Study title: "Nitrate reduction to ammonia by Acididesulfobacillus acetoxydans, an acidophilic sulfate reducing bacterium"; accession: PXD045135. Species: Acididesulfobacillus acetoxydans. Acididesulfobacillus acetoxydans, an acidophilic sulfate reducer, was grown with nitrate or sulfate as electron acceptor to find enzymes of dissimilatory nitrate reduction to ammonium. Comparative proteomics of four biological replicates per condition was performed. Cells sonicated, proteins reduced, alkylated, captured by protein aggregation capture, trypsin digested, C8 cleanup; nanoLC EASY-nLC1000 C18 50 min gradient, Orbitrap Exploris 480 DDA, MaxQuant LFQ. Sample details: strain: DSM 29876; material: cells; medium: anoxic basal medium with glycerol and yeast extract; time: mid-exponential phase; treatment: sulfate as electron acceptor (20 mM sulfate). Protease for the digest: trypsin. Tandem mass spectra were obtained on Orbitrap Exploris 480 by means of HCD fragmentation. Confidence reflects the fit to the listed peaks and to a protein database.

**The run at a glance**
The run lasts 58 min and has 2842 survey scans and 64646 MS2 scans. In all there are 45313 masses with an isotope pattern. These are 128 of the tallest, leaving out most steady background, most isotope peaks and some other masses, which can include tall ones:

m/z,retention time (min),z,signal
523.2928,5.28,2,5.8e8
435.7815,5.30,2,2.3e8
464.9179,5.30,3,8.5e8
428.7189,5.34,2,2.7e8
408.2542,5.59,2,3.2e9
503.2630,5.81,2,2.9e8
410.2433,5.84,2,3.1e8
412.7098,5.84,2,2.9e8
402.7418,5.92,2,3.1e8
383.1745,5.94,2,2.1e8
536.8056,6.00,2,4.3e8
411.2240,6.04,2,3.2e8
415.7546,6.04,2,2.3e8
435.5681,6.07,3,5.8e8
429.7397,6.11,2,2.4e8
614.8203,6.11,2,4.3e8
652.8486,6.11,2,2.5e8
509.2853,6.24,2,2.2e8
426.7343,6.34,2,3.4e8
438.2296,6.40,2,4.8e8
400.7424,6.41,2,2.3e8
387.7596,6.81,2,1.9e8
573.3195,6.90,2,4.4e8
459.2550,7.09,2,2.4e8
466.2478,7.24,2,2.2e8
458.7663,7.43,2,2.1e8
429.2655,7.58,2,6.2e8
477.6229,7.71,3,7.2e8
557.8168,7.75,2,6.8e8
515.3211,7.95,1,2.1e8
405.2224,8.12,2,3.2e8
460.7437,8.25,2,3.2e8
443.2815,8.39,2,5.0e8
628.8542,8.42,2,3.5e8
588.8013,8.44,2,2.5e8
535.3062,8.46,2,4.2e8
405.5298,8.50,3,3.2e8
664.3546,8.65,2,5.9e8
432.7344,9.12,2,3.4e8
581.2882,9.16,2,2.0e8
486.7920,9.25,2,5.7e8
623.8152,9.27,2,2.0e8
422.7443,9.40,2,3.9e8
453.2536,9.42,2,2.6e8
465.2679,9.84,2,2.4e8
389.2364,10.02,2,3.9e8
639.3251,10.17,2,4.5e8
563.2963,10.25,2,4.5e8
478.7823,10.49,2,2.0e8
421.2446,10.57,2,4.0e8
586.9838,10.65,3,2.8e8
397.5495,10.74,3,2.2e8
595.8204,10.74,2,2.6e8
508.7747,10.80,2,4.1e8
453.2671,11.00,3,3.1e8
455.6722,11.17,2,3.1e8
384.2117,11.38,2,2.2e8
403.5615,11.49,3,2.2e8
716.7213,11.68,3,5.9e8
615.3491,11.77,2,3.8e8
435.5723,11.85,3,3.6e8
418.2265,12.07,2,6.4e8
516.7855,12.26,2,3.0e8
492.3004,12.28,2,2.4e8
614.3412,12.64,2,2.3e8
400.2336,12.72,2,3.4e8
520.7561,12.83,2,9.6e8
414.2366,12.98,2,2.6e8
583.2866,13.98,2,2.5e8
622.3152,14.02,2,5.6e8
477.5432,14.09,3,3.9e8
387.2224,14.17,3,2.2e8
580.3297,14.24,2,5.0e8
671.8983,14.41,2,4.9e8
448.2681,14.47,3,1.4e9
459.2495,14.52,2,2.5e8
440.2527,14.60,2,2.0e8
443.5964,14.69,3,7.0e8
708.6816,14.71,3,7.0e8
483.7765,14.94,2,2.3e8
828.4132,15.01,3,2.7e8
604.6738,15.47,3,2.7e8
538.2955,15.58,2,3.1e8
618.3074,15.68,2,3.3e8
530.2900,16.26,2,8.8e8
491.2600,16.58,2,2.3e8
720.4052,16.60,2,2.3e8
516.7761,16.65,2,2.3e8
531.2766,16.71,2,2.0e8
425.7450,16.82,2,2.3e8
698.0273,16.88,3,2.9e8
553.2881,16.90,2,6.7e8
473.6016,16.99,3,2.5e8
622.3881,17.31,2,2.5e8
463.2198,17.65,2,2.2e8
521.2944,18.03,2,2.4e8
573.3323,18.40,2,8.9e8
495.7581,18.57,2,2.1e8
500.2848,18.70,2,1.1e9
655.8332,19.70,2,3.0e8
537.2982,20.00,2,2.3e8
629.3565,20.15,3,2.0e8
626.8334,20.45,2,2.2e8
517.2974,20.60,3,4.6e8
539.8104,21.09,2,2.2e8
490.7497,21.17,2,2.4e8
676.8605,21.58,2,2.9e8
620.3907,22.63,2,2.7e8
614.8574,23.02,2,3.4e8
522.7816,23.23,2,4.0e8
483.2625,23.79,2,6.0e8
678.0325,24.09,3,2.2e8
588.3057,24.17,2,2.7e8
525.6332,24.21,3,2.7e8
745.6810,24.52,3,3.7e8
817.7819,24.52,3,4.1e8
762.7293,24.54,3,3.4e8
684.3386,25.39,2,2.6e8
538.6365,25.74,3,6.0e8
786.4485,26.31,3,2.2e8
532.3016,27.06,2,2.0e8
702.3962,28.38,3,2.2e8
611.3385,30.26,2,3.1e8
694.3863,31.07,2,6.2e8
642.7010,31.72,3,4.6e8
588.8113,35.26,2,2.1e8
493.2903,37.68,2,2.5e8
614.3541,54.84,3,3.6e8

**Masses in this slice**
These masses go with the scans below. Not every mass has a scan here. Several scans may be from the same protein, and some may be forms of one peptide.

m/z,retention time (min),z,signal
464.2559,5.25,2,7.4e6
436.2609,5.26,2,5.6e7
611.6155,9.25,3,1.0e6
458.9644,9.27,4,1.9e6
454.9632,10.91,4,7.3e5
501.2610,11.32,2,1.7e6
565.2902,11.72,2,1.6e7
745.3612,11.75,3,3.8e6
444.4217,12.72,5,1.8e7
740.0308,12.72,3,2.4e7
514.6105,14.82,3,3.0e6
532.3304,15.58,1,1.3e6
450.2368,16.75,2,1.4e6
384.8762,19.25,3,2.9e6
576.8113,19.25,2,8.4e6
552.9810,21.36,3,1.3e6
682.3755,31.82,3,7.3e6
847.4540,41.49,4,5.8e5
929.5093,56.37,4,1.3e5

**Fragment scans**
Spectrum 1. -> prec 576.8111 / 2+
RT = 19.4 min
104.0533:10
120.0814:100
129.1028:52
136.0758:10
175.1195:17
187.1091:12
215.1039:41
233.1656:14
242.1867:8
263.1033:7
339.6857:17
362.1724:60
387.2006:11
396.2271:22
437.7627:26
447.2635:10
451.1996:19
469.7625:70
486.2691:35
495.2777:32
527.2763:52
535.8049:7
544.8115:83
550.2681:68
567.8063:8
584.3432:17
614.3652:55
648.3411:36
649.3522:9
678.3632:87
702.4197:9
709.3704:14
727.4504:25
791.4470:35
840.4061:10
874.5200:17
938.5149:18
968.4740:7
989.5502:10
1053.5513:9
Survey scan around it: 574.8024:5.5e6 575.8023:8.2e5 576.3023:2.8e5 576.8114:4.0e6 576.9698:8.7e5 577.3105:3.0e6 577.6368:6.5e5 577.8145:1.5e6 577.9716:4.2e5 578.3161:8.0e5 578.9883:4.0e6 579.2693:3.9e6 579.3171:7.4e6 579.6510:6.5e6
Match: VDFLKVM[+15.9949]ER
Confidence: very strong, 99%
Annotated peaks:
- 120.0814: immonium F
- 678.3632: y5+
- 544.8115: p-CH4SO++
- 469.7625: y7++
- 550.2681: y4+
- 362.1724: b3+
- 614.3652: y5-CH4SO+
- 527.2763: y8++
- 215.1039: b2+
- 486.2691: y4-CH4SO+
- 791.4470: y6+
- 495.2777: y8-CH4SO++
- 437.7627: y7-CH4SO++
- 727.4504: y6-CH4SO+
- 396.2271: y6++
- 451.1996: y3+
- 938.5149: y7+
- 874.5200: y7-CH4SO+
- 339.6857: y5++
- 175.1195: y1+
- 187.1091: a2+
- 387.2006: y3-CH4SO+
- 104.0533: immonium M
- 989.5502: y8-CH4SO+
- 702.4197: b6+
- 1053.5513: y8+
- 242.1867: internal LK
- 567.8063: p-H2O++
- 263.1033: internal DF

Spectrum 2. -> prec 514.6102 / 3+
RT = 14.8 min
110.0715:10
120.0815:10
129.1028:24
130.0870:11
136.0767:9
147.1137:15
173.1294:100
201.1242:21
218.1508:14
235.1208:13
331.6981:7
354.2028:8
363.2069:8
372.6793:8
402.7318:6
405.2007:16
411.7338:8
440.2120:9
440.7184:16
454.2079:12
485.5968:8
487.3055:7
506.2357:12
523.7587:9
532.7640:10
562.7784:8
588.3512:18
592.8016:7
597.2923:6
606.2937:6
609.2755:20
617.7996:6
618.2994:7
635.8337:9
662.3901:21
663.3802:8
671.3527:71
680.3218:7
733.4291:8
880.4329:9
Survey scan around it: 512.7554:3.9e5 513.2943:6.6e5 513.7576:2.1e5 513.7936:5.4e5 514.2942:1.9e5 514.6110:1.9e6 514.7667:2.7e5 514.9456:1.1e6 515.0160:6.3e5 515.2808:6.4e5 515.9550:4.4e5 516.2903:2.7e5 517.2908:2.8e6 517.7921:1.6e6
Match: SLAERHDAPSFLAK
Confidence: very strong, 99%
Annotated peaks:
- 173.1294: a2+
- 671.3527: y12++
- 129.1028: y1-H2O+
- 662.3901: y6+
- 201.1242: b2+
- 405.2007: b7++
- 440.7184: b8++
- 147.1137: y1+
- 218.1508: y2+
- 130.0870: y1-NH3+
- 110.0715: immonium H
- 120.0815: immonium F
- 532.7640: b10++
- 635.8337: y11++
- 523.7587: b10-H2O++
- 880.4329: b8+
- 733.4291: y7+
- 485.5968: y13+++
- 331.6981: y6++
- 606.2937: b11++
- 597.2923: b11-H2O++

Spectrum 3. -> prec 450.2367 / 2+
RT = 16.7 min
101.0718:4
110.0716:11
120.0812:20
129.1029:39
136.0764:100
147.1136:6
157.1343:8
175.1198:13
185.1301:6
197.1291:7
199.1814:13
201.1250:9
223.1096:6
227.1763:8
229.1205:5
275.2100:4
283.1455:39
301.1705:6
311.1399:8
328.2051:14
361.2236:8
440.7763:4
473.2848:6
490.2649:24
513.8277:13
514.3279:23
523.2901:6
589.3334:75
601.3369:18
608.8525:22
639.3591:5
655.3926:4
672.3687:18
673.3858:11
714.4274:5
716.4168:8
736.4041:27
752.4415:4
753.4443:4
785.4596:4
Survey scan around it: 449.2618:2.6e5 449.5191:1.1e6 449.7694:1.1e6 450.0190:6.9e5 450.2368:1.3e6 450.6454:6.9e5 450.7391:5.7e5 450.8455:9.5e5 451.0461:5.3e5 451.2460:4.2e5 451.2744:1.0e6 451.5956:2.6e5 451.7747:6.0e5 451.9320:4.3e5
Match: YFVESVR
Confidence: very strong, 98%
Annotated peaks:
- 136.0764: immonium Y
- 589.3334: y5+
- 283.1455: a2+
- 736.4041: y6+
- 490.2649: y4+
- 120.0812: immonium F
- 175.1198: y1+
- 201.1250: internal VE-CO
- 311.1399: b2+
- 361.2236: y3+
- 229.1205: internal VE

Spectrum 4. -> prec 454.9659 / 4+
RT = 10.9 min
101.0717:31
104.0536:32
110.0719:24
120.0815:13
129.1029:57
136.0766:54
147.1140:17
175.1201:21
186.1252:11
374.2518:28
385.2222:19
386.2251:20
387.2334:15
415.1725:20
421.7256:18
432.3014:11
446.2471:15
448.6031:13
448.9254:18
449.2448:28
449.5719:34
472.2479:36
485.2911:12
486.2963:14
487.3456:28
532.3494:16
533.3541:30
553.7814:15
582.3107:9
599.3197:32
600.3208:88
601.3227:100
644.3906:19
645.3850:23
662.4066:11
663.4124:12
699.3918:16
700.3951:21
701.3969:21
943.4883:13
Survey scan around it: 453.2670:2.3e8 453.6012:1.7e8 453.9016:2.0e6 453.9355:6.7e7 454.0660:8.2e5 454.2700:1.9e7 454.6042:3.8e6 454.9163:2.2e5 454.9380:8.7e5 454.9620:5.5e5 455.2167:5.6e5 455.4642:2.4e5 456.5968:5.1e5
Match: MQHEANYTD[-18.0106]EELAKR
Confidence: very weak, 15%
Other contenders: MQHEANYTDE[-18.0106]ELAKR - very weak, 10%; MQHEANYTDEE[-18.0106]LAKR - very weak, 10%
Annotated peaks (best match):
- 136.0766: immonium Y
- 472.2479: y8++
- 104.0536: immonium M
- 101.0717: immonium Q
- 374.2518: y3+
- 110.0719: immonium H
- 175.1201: y1+
- 421.7256: y7++
- 553.7814: y9++
- 943.4883: y8+

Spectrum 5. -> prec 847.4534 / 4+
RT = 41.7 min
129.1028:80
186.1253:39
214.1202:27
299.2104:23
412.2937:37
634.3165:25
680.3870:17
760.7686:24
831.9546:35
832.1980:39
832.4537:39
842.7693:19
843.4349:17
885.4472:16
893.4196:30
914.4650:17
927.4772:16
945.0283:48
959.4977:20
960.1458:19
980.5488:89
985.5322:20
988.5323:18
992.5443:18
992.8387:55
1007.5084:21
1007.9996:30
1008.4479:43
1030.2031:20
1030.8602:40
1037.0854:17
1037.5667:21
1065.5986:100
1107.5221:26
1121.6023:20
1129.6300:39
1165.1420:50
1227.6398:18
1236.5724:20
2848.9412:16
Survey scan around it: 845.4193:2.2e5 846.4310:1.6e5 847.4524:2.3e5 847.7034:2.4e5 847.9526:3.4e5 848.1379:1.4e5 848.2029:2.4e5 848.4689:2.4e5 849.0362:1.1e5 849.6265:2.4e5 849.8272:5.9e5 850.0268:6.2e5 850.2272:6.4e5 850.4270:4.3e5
Match: IGKIVVAYDKTGKPITTHDLEVDGAMAAWMR
Confidence: weak, 60%
Annotated peaks:
- 1008.4479: y9+
- 412.2937: b4+
- 893.4196: y8+
- 1107.5221: y10+
- 634.3165: y5+
- 760.7686: b21+++
- 299.2104: b3+
- 1007.5084: y18++
- 1030.2031: y28+++
- 959.4977: y26+++
- 1236.5724: y11+

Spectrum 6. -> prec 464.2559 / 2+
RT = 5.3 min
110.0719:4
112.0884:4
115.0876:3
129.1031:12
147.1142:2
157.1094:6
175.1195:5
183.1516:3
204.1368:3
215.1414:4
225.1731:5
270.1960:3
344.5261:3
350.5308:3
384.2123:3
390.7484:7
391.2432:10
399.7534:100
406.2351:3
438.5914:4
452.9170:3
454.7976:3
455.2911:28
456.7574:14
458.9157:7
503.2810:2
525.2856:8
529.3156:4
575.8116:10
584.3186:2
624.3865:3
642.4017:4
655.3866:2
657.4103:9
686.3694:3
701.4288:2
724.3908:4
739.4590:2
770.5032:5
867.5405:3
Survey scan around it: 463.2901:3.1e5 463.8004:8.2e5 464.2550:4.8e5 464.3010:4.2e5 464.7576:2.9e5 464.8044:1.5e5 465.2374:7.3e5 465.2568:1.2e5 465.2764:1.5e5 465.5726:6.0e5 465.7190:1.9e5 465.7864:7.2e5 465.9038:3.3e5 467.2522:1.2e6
Match: LQNRPDGK
Confidence: strong, 90%
Annotated peaks:
- 129.1031: y1-H2O+
- 112.0884: immonium R-NH3
- 686.3694: y6+
- 204.1368: y2+
- 147.1142: y1+

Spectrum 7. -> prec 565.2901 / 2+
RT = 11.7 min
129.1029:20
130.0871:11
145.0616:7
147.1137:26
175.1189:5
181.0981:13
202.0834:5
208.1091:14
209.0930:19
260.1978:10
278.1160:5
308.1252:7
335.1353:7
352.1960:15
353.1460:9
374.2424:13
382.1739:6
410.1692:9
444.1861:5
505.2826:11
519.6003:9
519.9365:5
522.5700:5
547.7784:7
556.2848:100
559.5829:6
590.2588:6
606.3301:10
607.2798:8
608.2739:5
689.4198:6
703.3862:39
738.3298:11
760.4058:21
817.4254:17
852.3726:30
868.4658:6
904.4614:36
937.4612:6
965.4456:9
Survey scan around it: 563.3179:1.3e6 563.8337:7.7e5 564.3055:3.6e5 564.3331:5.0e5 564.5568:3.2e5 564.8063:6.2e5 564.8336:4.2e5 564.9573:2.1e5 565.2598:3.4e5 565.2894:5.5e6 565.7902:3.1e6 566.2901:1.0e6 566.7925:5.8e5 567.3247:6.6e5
Match: QPSGGPTMNIK
Confidence: very strong, 99%
Annotated peaks:
- 556.2848: p-H2O++
- 703.3862: y6+
- 904.4614: y9+
- 852.3726: b9-H2O+
- 147.1137: y1+
- 760.4058: y7+
- 129.1029: y1-H2O+
- 209.0930: b2-NH3+
- 817.4254: y8+
- 352.1960: y6++
- 208.1091: b2-H2O+
- 374.2424: y3+
- 738.3298: b8-H2O+
- 505.2826: y4+
- 130.0871: y1-NH3+
- 260.1978: y2+
- 606.3301: y5+
- 410.1692: b5-NH3+
- 353.1460: b4-NH3+
- 145.0616: internal SG
- 608.2739: b7-NH3+
- 202.0834: internal SGG

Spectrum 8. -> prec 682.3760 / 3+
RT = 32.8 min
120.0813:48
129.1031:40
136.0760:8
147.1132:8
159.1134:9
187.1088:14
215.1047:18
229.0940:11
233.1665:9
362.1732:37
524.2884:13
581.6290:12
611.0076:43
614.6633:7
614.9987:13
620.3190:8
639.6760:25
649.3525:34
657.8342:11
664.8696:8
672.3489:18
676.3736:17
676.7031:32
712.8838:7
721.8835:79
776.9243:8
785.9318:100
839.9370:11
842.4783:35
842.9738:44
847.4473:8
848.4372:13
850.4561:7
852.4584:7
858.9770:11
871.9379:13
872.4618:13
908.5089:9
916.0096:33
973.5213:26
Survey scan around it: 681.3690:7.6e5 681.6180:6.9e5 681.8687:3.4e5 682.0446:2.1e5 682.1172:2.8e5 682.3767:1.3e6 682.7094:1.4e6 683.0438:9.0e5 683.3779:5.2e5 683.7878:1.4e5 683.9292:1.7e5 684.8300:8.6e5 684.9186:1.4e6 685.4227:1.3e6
Compared with scan 1, this peptide measures about 892.50 Da heavier. The peaks in common include that scan's b2+ and b3+. Shifted by that mass, divided by the ion's charge: scan 1's y5++ to 785.9318 (y13++ here), y6++ to 842.4783 (y14++ here), y7++ to 916.0096 (y15++ here), y8++ to 973.5213 (y16++ here).
Match: VDFLKVMERLQNRPDGK
Confidence: strong, 90%
Annotated peaks:
- 785.9318: y13++
- 721.8835: y12++
- 120.0813: immonium F
- 842.9738: y14++ M+1
- 611.0076: y15+++
- 129.1031: y1-H2O+
- 362.1732: b3+
- 842.4783: y14++
- 649.3525: y16+++
- 916.0096: y15++
- 676.7031: p-NH3+++
- 973.5213: y16++
- 672.3489: y11++
- 215.1047: b2+
- 676.3736: p-H2O+++
- 187.1088: a2+
- 147.1132: y1+
- 776.9243: y13-H2O++
- 712.8838: y12-H2O++

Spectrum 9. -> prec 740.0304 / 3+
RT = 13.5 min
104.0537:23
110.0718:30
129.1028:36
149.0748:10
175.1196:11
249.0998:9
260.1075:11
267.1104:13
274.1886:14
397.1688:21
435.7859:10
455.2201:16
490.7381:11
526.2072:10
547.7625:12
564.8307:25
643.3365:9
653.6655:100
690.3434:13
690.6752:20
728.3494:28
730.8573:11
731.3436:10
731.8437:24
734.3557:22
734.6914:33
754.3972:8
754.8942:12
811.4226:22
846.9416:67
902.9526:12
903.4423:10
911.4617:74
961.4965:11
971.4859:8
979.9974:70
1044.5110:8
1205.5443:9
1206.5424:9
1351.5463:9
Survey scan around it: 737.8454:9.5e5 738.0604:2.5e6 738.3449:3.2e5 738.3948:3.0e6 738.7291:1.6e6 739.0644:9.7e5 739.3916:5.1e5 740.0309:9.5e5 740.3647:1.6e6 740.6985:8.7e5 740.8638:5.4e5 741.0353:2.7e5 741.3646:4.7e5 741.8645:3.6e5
Match: MQHEANYTDEELAKRNLR
Confidence: strong, 90%
Annotated peaks:
- 653.6655: y16+++
- 911.4617: y15++
- 979.9974: y16++
- 846.9416: y14++
- 734.6914: p-NH3+++ M+1
- 110.0718: immonium H
- 564.8307: y9++
- 104.0537: immonium M
- 811.4226: y13++
- 734.3557: p-NH3+++
- 397.1688: b3+
- 267.1104: internal HE
- 754.8942: y12++ M+1
- 902.9526: y15-NH3++
- 175.1196: y1+
- 260.1075: b2+
- 526.2072: b4+
- 435.7859: y7++
- 249.0998: internal HE-H2O
- 971.4859: y16-NH3++
- 754.3972: y12++

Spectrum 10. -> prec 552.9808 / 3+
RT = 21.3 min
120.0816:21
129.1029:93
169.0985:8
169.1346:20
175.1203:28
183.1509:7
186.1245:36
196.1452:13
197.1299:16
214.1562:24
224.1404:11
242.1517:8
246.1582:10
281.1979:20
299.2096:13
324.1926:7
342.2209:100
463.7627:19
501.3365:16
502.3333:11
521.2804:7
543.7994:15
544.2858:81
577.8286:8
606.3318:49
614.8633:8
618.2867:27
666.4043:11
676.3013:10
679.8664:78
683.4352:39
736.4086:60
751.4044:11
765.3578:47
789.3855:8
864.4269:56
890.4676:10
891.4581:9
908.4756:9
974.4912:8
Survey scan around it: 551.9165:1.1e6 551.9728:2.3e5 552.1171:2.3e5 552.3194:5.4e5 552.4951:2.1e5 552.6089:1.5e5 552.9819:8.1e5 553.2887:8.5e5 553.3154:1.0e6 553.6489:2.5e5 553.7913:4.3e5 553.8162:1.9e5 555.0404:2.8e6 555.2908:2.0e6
Match: GKLFGLDQDPAAIRR
Confidence: very strong, 99%
Annotated peaks:
- 342.2209: y6++
- 679.8664: y12++
- 736.4086: y13++
- 606.3318: y11++
- 683.4352: y6+
- 186.1245: b2+
- 175.1203: y1+
- 120.0816: immonium F
- 281.1979: b3-H2O+
- 463.7627: y8++
- 299.2096: b3+
- 666.4043: y6-NH3+
- 974.4912: b9+
- 169.0985: b2-NH3+
- 521.2804: y9++

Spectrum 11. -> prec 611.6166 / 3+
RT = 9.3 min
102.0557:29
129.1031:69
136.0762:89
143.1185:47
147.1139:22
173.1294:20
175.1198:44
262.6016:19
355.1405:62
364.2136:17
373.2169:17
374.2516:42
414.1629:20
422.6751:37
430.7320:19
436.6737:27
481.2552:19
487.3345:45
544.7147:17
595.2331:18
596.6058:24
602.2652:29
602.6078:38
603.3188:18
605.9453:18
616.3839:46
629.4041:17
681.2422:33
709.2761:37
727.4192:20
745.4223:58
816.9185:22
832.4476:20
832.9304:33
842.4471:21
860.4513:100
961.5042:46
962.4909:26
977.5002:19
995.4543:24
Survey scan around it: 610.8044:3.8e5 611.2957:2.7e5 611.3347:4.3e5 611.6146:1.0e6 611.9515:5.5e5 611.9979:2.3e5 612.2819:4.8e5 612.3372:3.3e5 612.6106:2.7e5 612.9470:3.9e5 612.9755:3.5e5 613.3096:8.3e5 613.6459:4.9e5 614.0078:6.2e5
Match: M[+15.9949]QHE[-18.0106]ANYTDEELAKR
Confidence: moderate, 80%
Annotated peaks:
- 860.4513: y7+
- 136.0762: immonium Y
- 355.1405: b6++
- 745.4223: y6+
- 616.3839: y5+
- 961.5042: y8+
- 487.3345: y4+
- 175.1198: y1+
- 374.2516: y3+
- 709.2761: b6+
- 102.0557: immonium E
- 436.6737: b7++
- 842.4471: y7-H2O+
- 727.4192: y6-H2O+
- 262.6016: b4++
- 481.2552: y8++
- 430.7320: y7++
- 605.9453: p-NH3+++
- 595.2331: b5+
- 373.2169: y6++
- 364.2136: y6-H2O++
- 544.7147: b9++

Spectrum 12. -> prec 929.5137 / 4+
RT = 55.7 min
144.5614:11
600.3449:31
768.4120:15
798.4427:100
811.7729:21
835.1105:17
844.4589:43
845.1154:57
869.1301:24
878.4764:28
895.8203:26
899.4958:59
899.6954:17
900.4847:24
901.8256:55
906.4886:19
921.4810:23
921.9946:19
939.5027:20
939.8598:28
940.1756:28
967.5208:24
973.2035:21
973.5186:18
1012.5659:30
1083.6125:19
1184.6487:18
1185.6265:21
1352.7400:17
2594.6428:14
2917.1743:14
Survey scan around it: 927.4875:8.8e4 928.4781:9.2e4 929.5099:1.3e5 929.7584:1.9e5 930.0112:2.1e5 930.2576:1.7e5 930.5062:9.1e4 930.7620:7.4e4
Match: VDFLKVMERLQNRPDGKYIEVTAITPTPLGEGK
Confidence: strong, 90%
Annotated peaks:
- 798.4427: y8+
- 899.4958: y9+
- 901.8256: b23+++
- 844.4589: b21+++
- 600.3449: y6+
- 1012.5659: y10+
- 900.4847: y17-NH3++
- 921.4810: b15++
- 973.2035: b25+++
- 939.5027: b24+++
- 1083.6125: y11+
- 1184.6487: y12+
- 768.4120: b19+++

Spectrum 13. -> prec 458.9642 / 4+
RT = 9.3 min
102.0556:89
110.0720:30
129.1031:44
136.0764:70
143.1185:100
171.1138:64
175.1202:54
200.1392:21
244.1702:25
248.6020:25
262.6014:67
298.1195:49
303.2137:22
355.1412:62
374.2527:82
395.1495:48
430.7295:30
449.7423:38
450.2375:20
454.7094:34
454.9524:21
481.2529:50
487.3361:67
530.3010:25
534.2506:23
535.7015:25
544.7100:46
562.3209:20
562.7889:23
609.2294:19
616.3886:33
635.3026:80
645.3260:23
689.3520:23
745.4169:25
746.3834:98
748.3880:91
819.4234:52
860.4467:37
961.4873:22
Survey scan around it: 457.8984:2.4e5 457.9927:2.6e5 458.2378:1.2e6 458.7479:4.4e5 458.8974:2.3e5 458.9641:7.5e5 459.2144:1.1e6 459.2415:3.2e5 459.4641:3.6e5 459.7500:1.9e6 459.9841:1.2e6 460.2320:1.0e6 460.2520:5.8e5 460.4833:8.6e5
Match: M[+15.9949]QHE[-18.0106]ANYTDEELAKR
Confidence: moderate, 80%
Annotated peaks:
- 102.0556: immonium E
- 374.2527: y3+
- 136.0764: immonium Y
- 487.3361: y4+
- 262.6014: b4++
- 355.1412: b6++
- 175.1202: y1+
- 481.2529: y8++
- 298.1195: b5++
- 395.1495: b3-H2O+
- 544.7100: b9++
- 860.4467: y7+
- 454.7094: p-NH3++++
- 616.3886: y5+
- 430.7295: y7++
- 110.0720: immonium H
- 535.7015: b9-H2O++
- 745.4169: y6+
- 244.1702: y4++
- 562.7889: y9++
- 303.2137: y2+
- 961.4873: y8+
- 200.1392: internal AK
- 609.2294: b10++

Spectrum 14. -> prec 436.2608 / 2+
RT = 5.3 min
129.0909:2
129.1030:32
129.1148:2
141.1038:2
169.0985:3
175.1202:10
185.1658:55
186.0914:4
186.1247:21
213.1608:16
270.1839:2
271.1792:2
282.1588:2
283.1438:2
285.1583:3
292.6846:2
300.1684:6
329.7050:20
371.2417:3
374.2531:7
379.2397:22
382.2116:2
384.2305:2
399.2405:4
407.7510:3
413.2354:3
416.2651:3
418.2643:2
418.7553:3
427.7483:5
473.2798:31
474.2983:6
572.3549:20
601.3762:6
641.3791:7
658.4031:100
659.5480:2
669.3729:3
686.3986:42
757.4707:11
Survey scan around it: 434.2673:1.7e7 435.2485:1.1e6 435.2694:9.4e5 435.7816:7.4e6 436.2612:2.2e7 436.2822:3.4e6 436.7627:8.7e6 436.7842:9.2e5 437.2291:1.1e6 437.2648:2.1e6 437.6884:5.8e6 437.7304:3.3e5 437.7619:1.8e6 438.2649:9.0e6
Match: GKNVGGAIR
Confidence: very strong, 99%
Annotated peaks:
- 686.3986: y7+
- 186.1247: b2+
- 572.3549: y6+
- 175.1202: y1+
- 300.1684: b3+
- 427.7483: p-NH3++
- 399.2405: b4+
- 416.2651: y4+
- 285.1583: internal VGGA
- 169.0985: b2-NH3+
- 407.7510: y8++
- 371.2417: a4+
- 669.3729: y7-NH3+
- 283.1438: b3-NH3+
- 282.1588: b3-H2O+
- 129.1148: immonium R
- 271.1792: y2-NH3+
- 382.2116: b4-NH3+

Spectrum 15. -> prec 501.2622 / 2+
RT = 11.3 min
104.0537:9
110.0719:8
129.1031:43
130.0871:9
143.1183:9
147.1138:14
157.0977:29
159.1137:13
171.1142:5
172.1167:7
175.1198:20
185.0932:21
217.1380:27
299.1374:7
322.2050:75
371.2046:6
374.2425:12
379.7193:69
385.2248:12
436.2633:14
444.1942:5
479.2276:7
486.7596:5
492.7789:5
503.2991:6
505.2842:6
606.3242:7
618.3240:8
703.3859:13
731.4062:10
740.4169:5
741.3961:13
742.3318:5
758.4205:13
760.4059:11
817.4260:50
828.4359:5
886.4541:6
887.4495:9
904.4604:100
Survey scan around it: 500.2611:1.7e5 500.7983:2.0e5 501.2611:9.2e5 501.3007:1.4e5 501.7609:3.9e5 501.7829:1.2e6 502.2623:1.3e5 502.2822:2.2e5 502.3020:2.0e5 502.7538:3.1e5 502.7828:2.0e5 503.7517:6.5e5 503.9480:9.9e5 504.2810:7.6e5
Against scan 7, this peptide measures about 128.06 Da lighter. Shared peaks include scan 7's y1+, y3+, y4+, y6+, y7+, y8+ and y9+.
Match: PSGGPTMNIK
Confidence: very strong, 99%
Annotated peaks:
- 904.4604: y9+
- 817.4260: y8+
- 129.1031: y1-H2O+
- 157.0977: a2+
- 185.0932: b2+
- 147.1138: y1+
- 703.3859: y6+
- 374.2425: y3+
- 760.4059: y7+
- 104.0537: immonium M
- 130.0871: y1-NH3+
- 479.2276: b6-H2O+
- 299.1374: b4+
- 886.4541: y9-H2O+
- 505.2842: y4+
- 444.1942: internal PTMN

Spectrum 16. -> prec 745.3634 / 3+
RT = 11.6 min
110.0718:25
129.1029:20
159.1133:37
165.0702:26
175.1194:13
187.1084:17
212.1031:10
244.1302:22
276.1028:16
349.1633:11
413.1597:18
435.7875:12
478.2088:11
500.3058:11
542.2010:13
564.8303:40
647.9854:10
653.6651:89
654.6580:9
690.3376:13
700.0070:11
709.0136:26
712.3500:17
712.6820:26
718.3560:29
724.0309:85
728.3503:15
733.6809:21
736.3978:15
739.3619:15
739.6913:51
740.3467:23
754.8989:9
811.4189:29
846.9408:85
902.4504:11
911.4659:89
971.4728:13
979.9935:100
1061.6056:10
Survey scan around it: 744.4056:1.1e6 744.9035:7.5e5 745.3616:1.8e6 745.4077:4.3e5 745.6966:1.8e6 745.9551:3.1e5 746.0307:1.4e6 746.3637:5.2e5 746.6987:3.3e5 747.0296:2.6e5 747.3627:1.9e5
Against scan 9, this peptide measures about 16.00 Da heavier. The peaks in common include scan 9's y1+, y7++, y9++, y13++, y14++, y15++, y16++ and y16+++. Shifted by that mass: that scan's b2+ to 276.1028, b3+ to 413.1597, b4+ to 542.2010.
Match: M[+15.9949]QHEANYTDEELAKRNLR
Confidence: strong, 90%
Annotated peaks:
- 979.9935: y16++
- 653.6651: y16+++
- 911.4659: y15++
- 846.9408: y14++
- 724.0309: p-CH4SO+++
- 739.6913: p-NH3+++
- 564.8303: y9++
- 811.4189: y13++
- 110.0718: immonium H
- 413.1597: b3+
- 276.1028: b2+
- 739.3619: p-H2O+++
- 542.2010: b4+
- 175.1194: y1+
- 971.4728: y16-NH3++
- 435.7875: y7++
- 478.2088: b4-CH4SO+
- 902.4504: y15-H2O++
- 500.3058: y8++
- 349.1633: b3-CH4SO+
- 212.1031: b2-CH4SO+

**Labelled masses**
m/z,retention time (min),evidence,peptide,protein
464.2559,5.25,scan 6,LQNRPDGK,fhs
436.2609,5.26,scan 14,GKNVGGAIR,fhs
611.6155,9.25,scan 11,M[+15.9949]QHE[-18.0106]ANYTDEELAKR (uncertain),"fhs, if the peptide is right"
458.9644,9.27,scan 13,M[+15.9949]QHE[-18.0106]ANYTDEELAKR (uncertain),"fhs, if the peptide is right"
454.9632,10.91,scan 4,MQHEANYTD[-18.0106]EELAKR (only a guess),"fhs, if the peptide is right"
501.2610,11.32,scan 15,PSGGPTMNIK,fhs
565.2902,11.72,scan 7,QPSGGPTMNIK,fhs
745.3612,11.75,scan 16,M[+15.9949]QHEANYTDEELAKRNLR,fhs
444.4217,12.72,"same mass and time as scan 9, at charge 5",MQHEANYTDEELAKRNLR,fhs
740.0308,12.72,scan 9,MQHEANYTDEELAKRNLR,fhs
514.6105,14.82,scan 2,SLAERHDAPSFLAK,"Amino acid permease, conserved site (A0A8S0XYG7)"
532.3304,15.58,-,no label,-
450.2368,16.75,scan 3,YFVESVR,Yabg protease sporulation-specific peptidase u57 bh0058 ortholog spore family b.subtilis (A0A8S0WE57)
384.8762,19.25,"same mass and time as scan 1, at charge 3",VDFLKVM[+15.9949]ER,fhs
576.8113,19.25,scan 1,VDFLKVM[+15.9949]ER,fhs
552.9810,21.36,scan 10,GKLFGLDQDPAAIRR,rsmH
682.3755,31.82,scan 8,VDFLKVMERLQNRPDGK,fhs
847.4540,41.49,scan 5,IGKIVVAYDKTGKPITTHDLEVDGAMAAWMR (uncertain),"fhs, if the peptide is right"
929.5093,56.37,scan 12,VDFLKVMERLQNRPDGKYIEVTAITPTPLGEGK,fhs

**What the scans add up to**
- Scans 1, 6, 7, 8, 9, 12, 14, 15 and 16: 8 peptides of Formate--tetrahydrofolate ligase (fhs, A0A8S0VVP6). These scans cover residues 47-79, 94-113 and 156-173 of its 586 residues. Scans 4, 5, 11 and 13 may belong here too.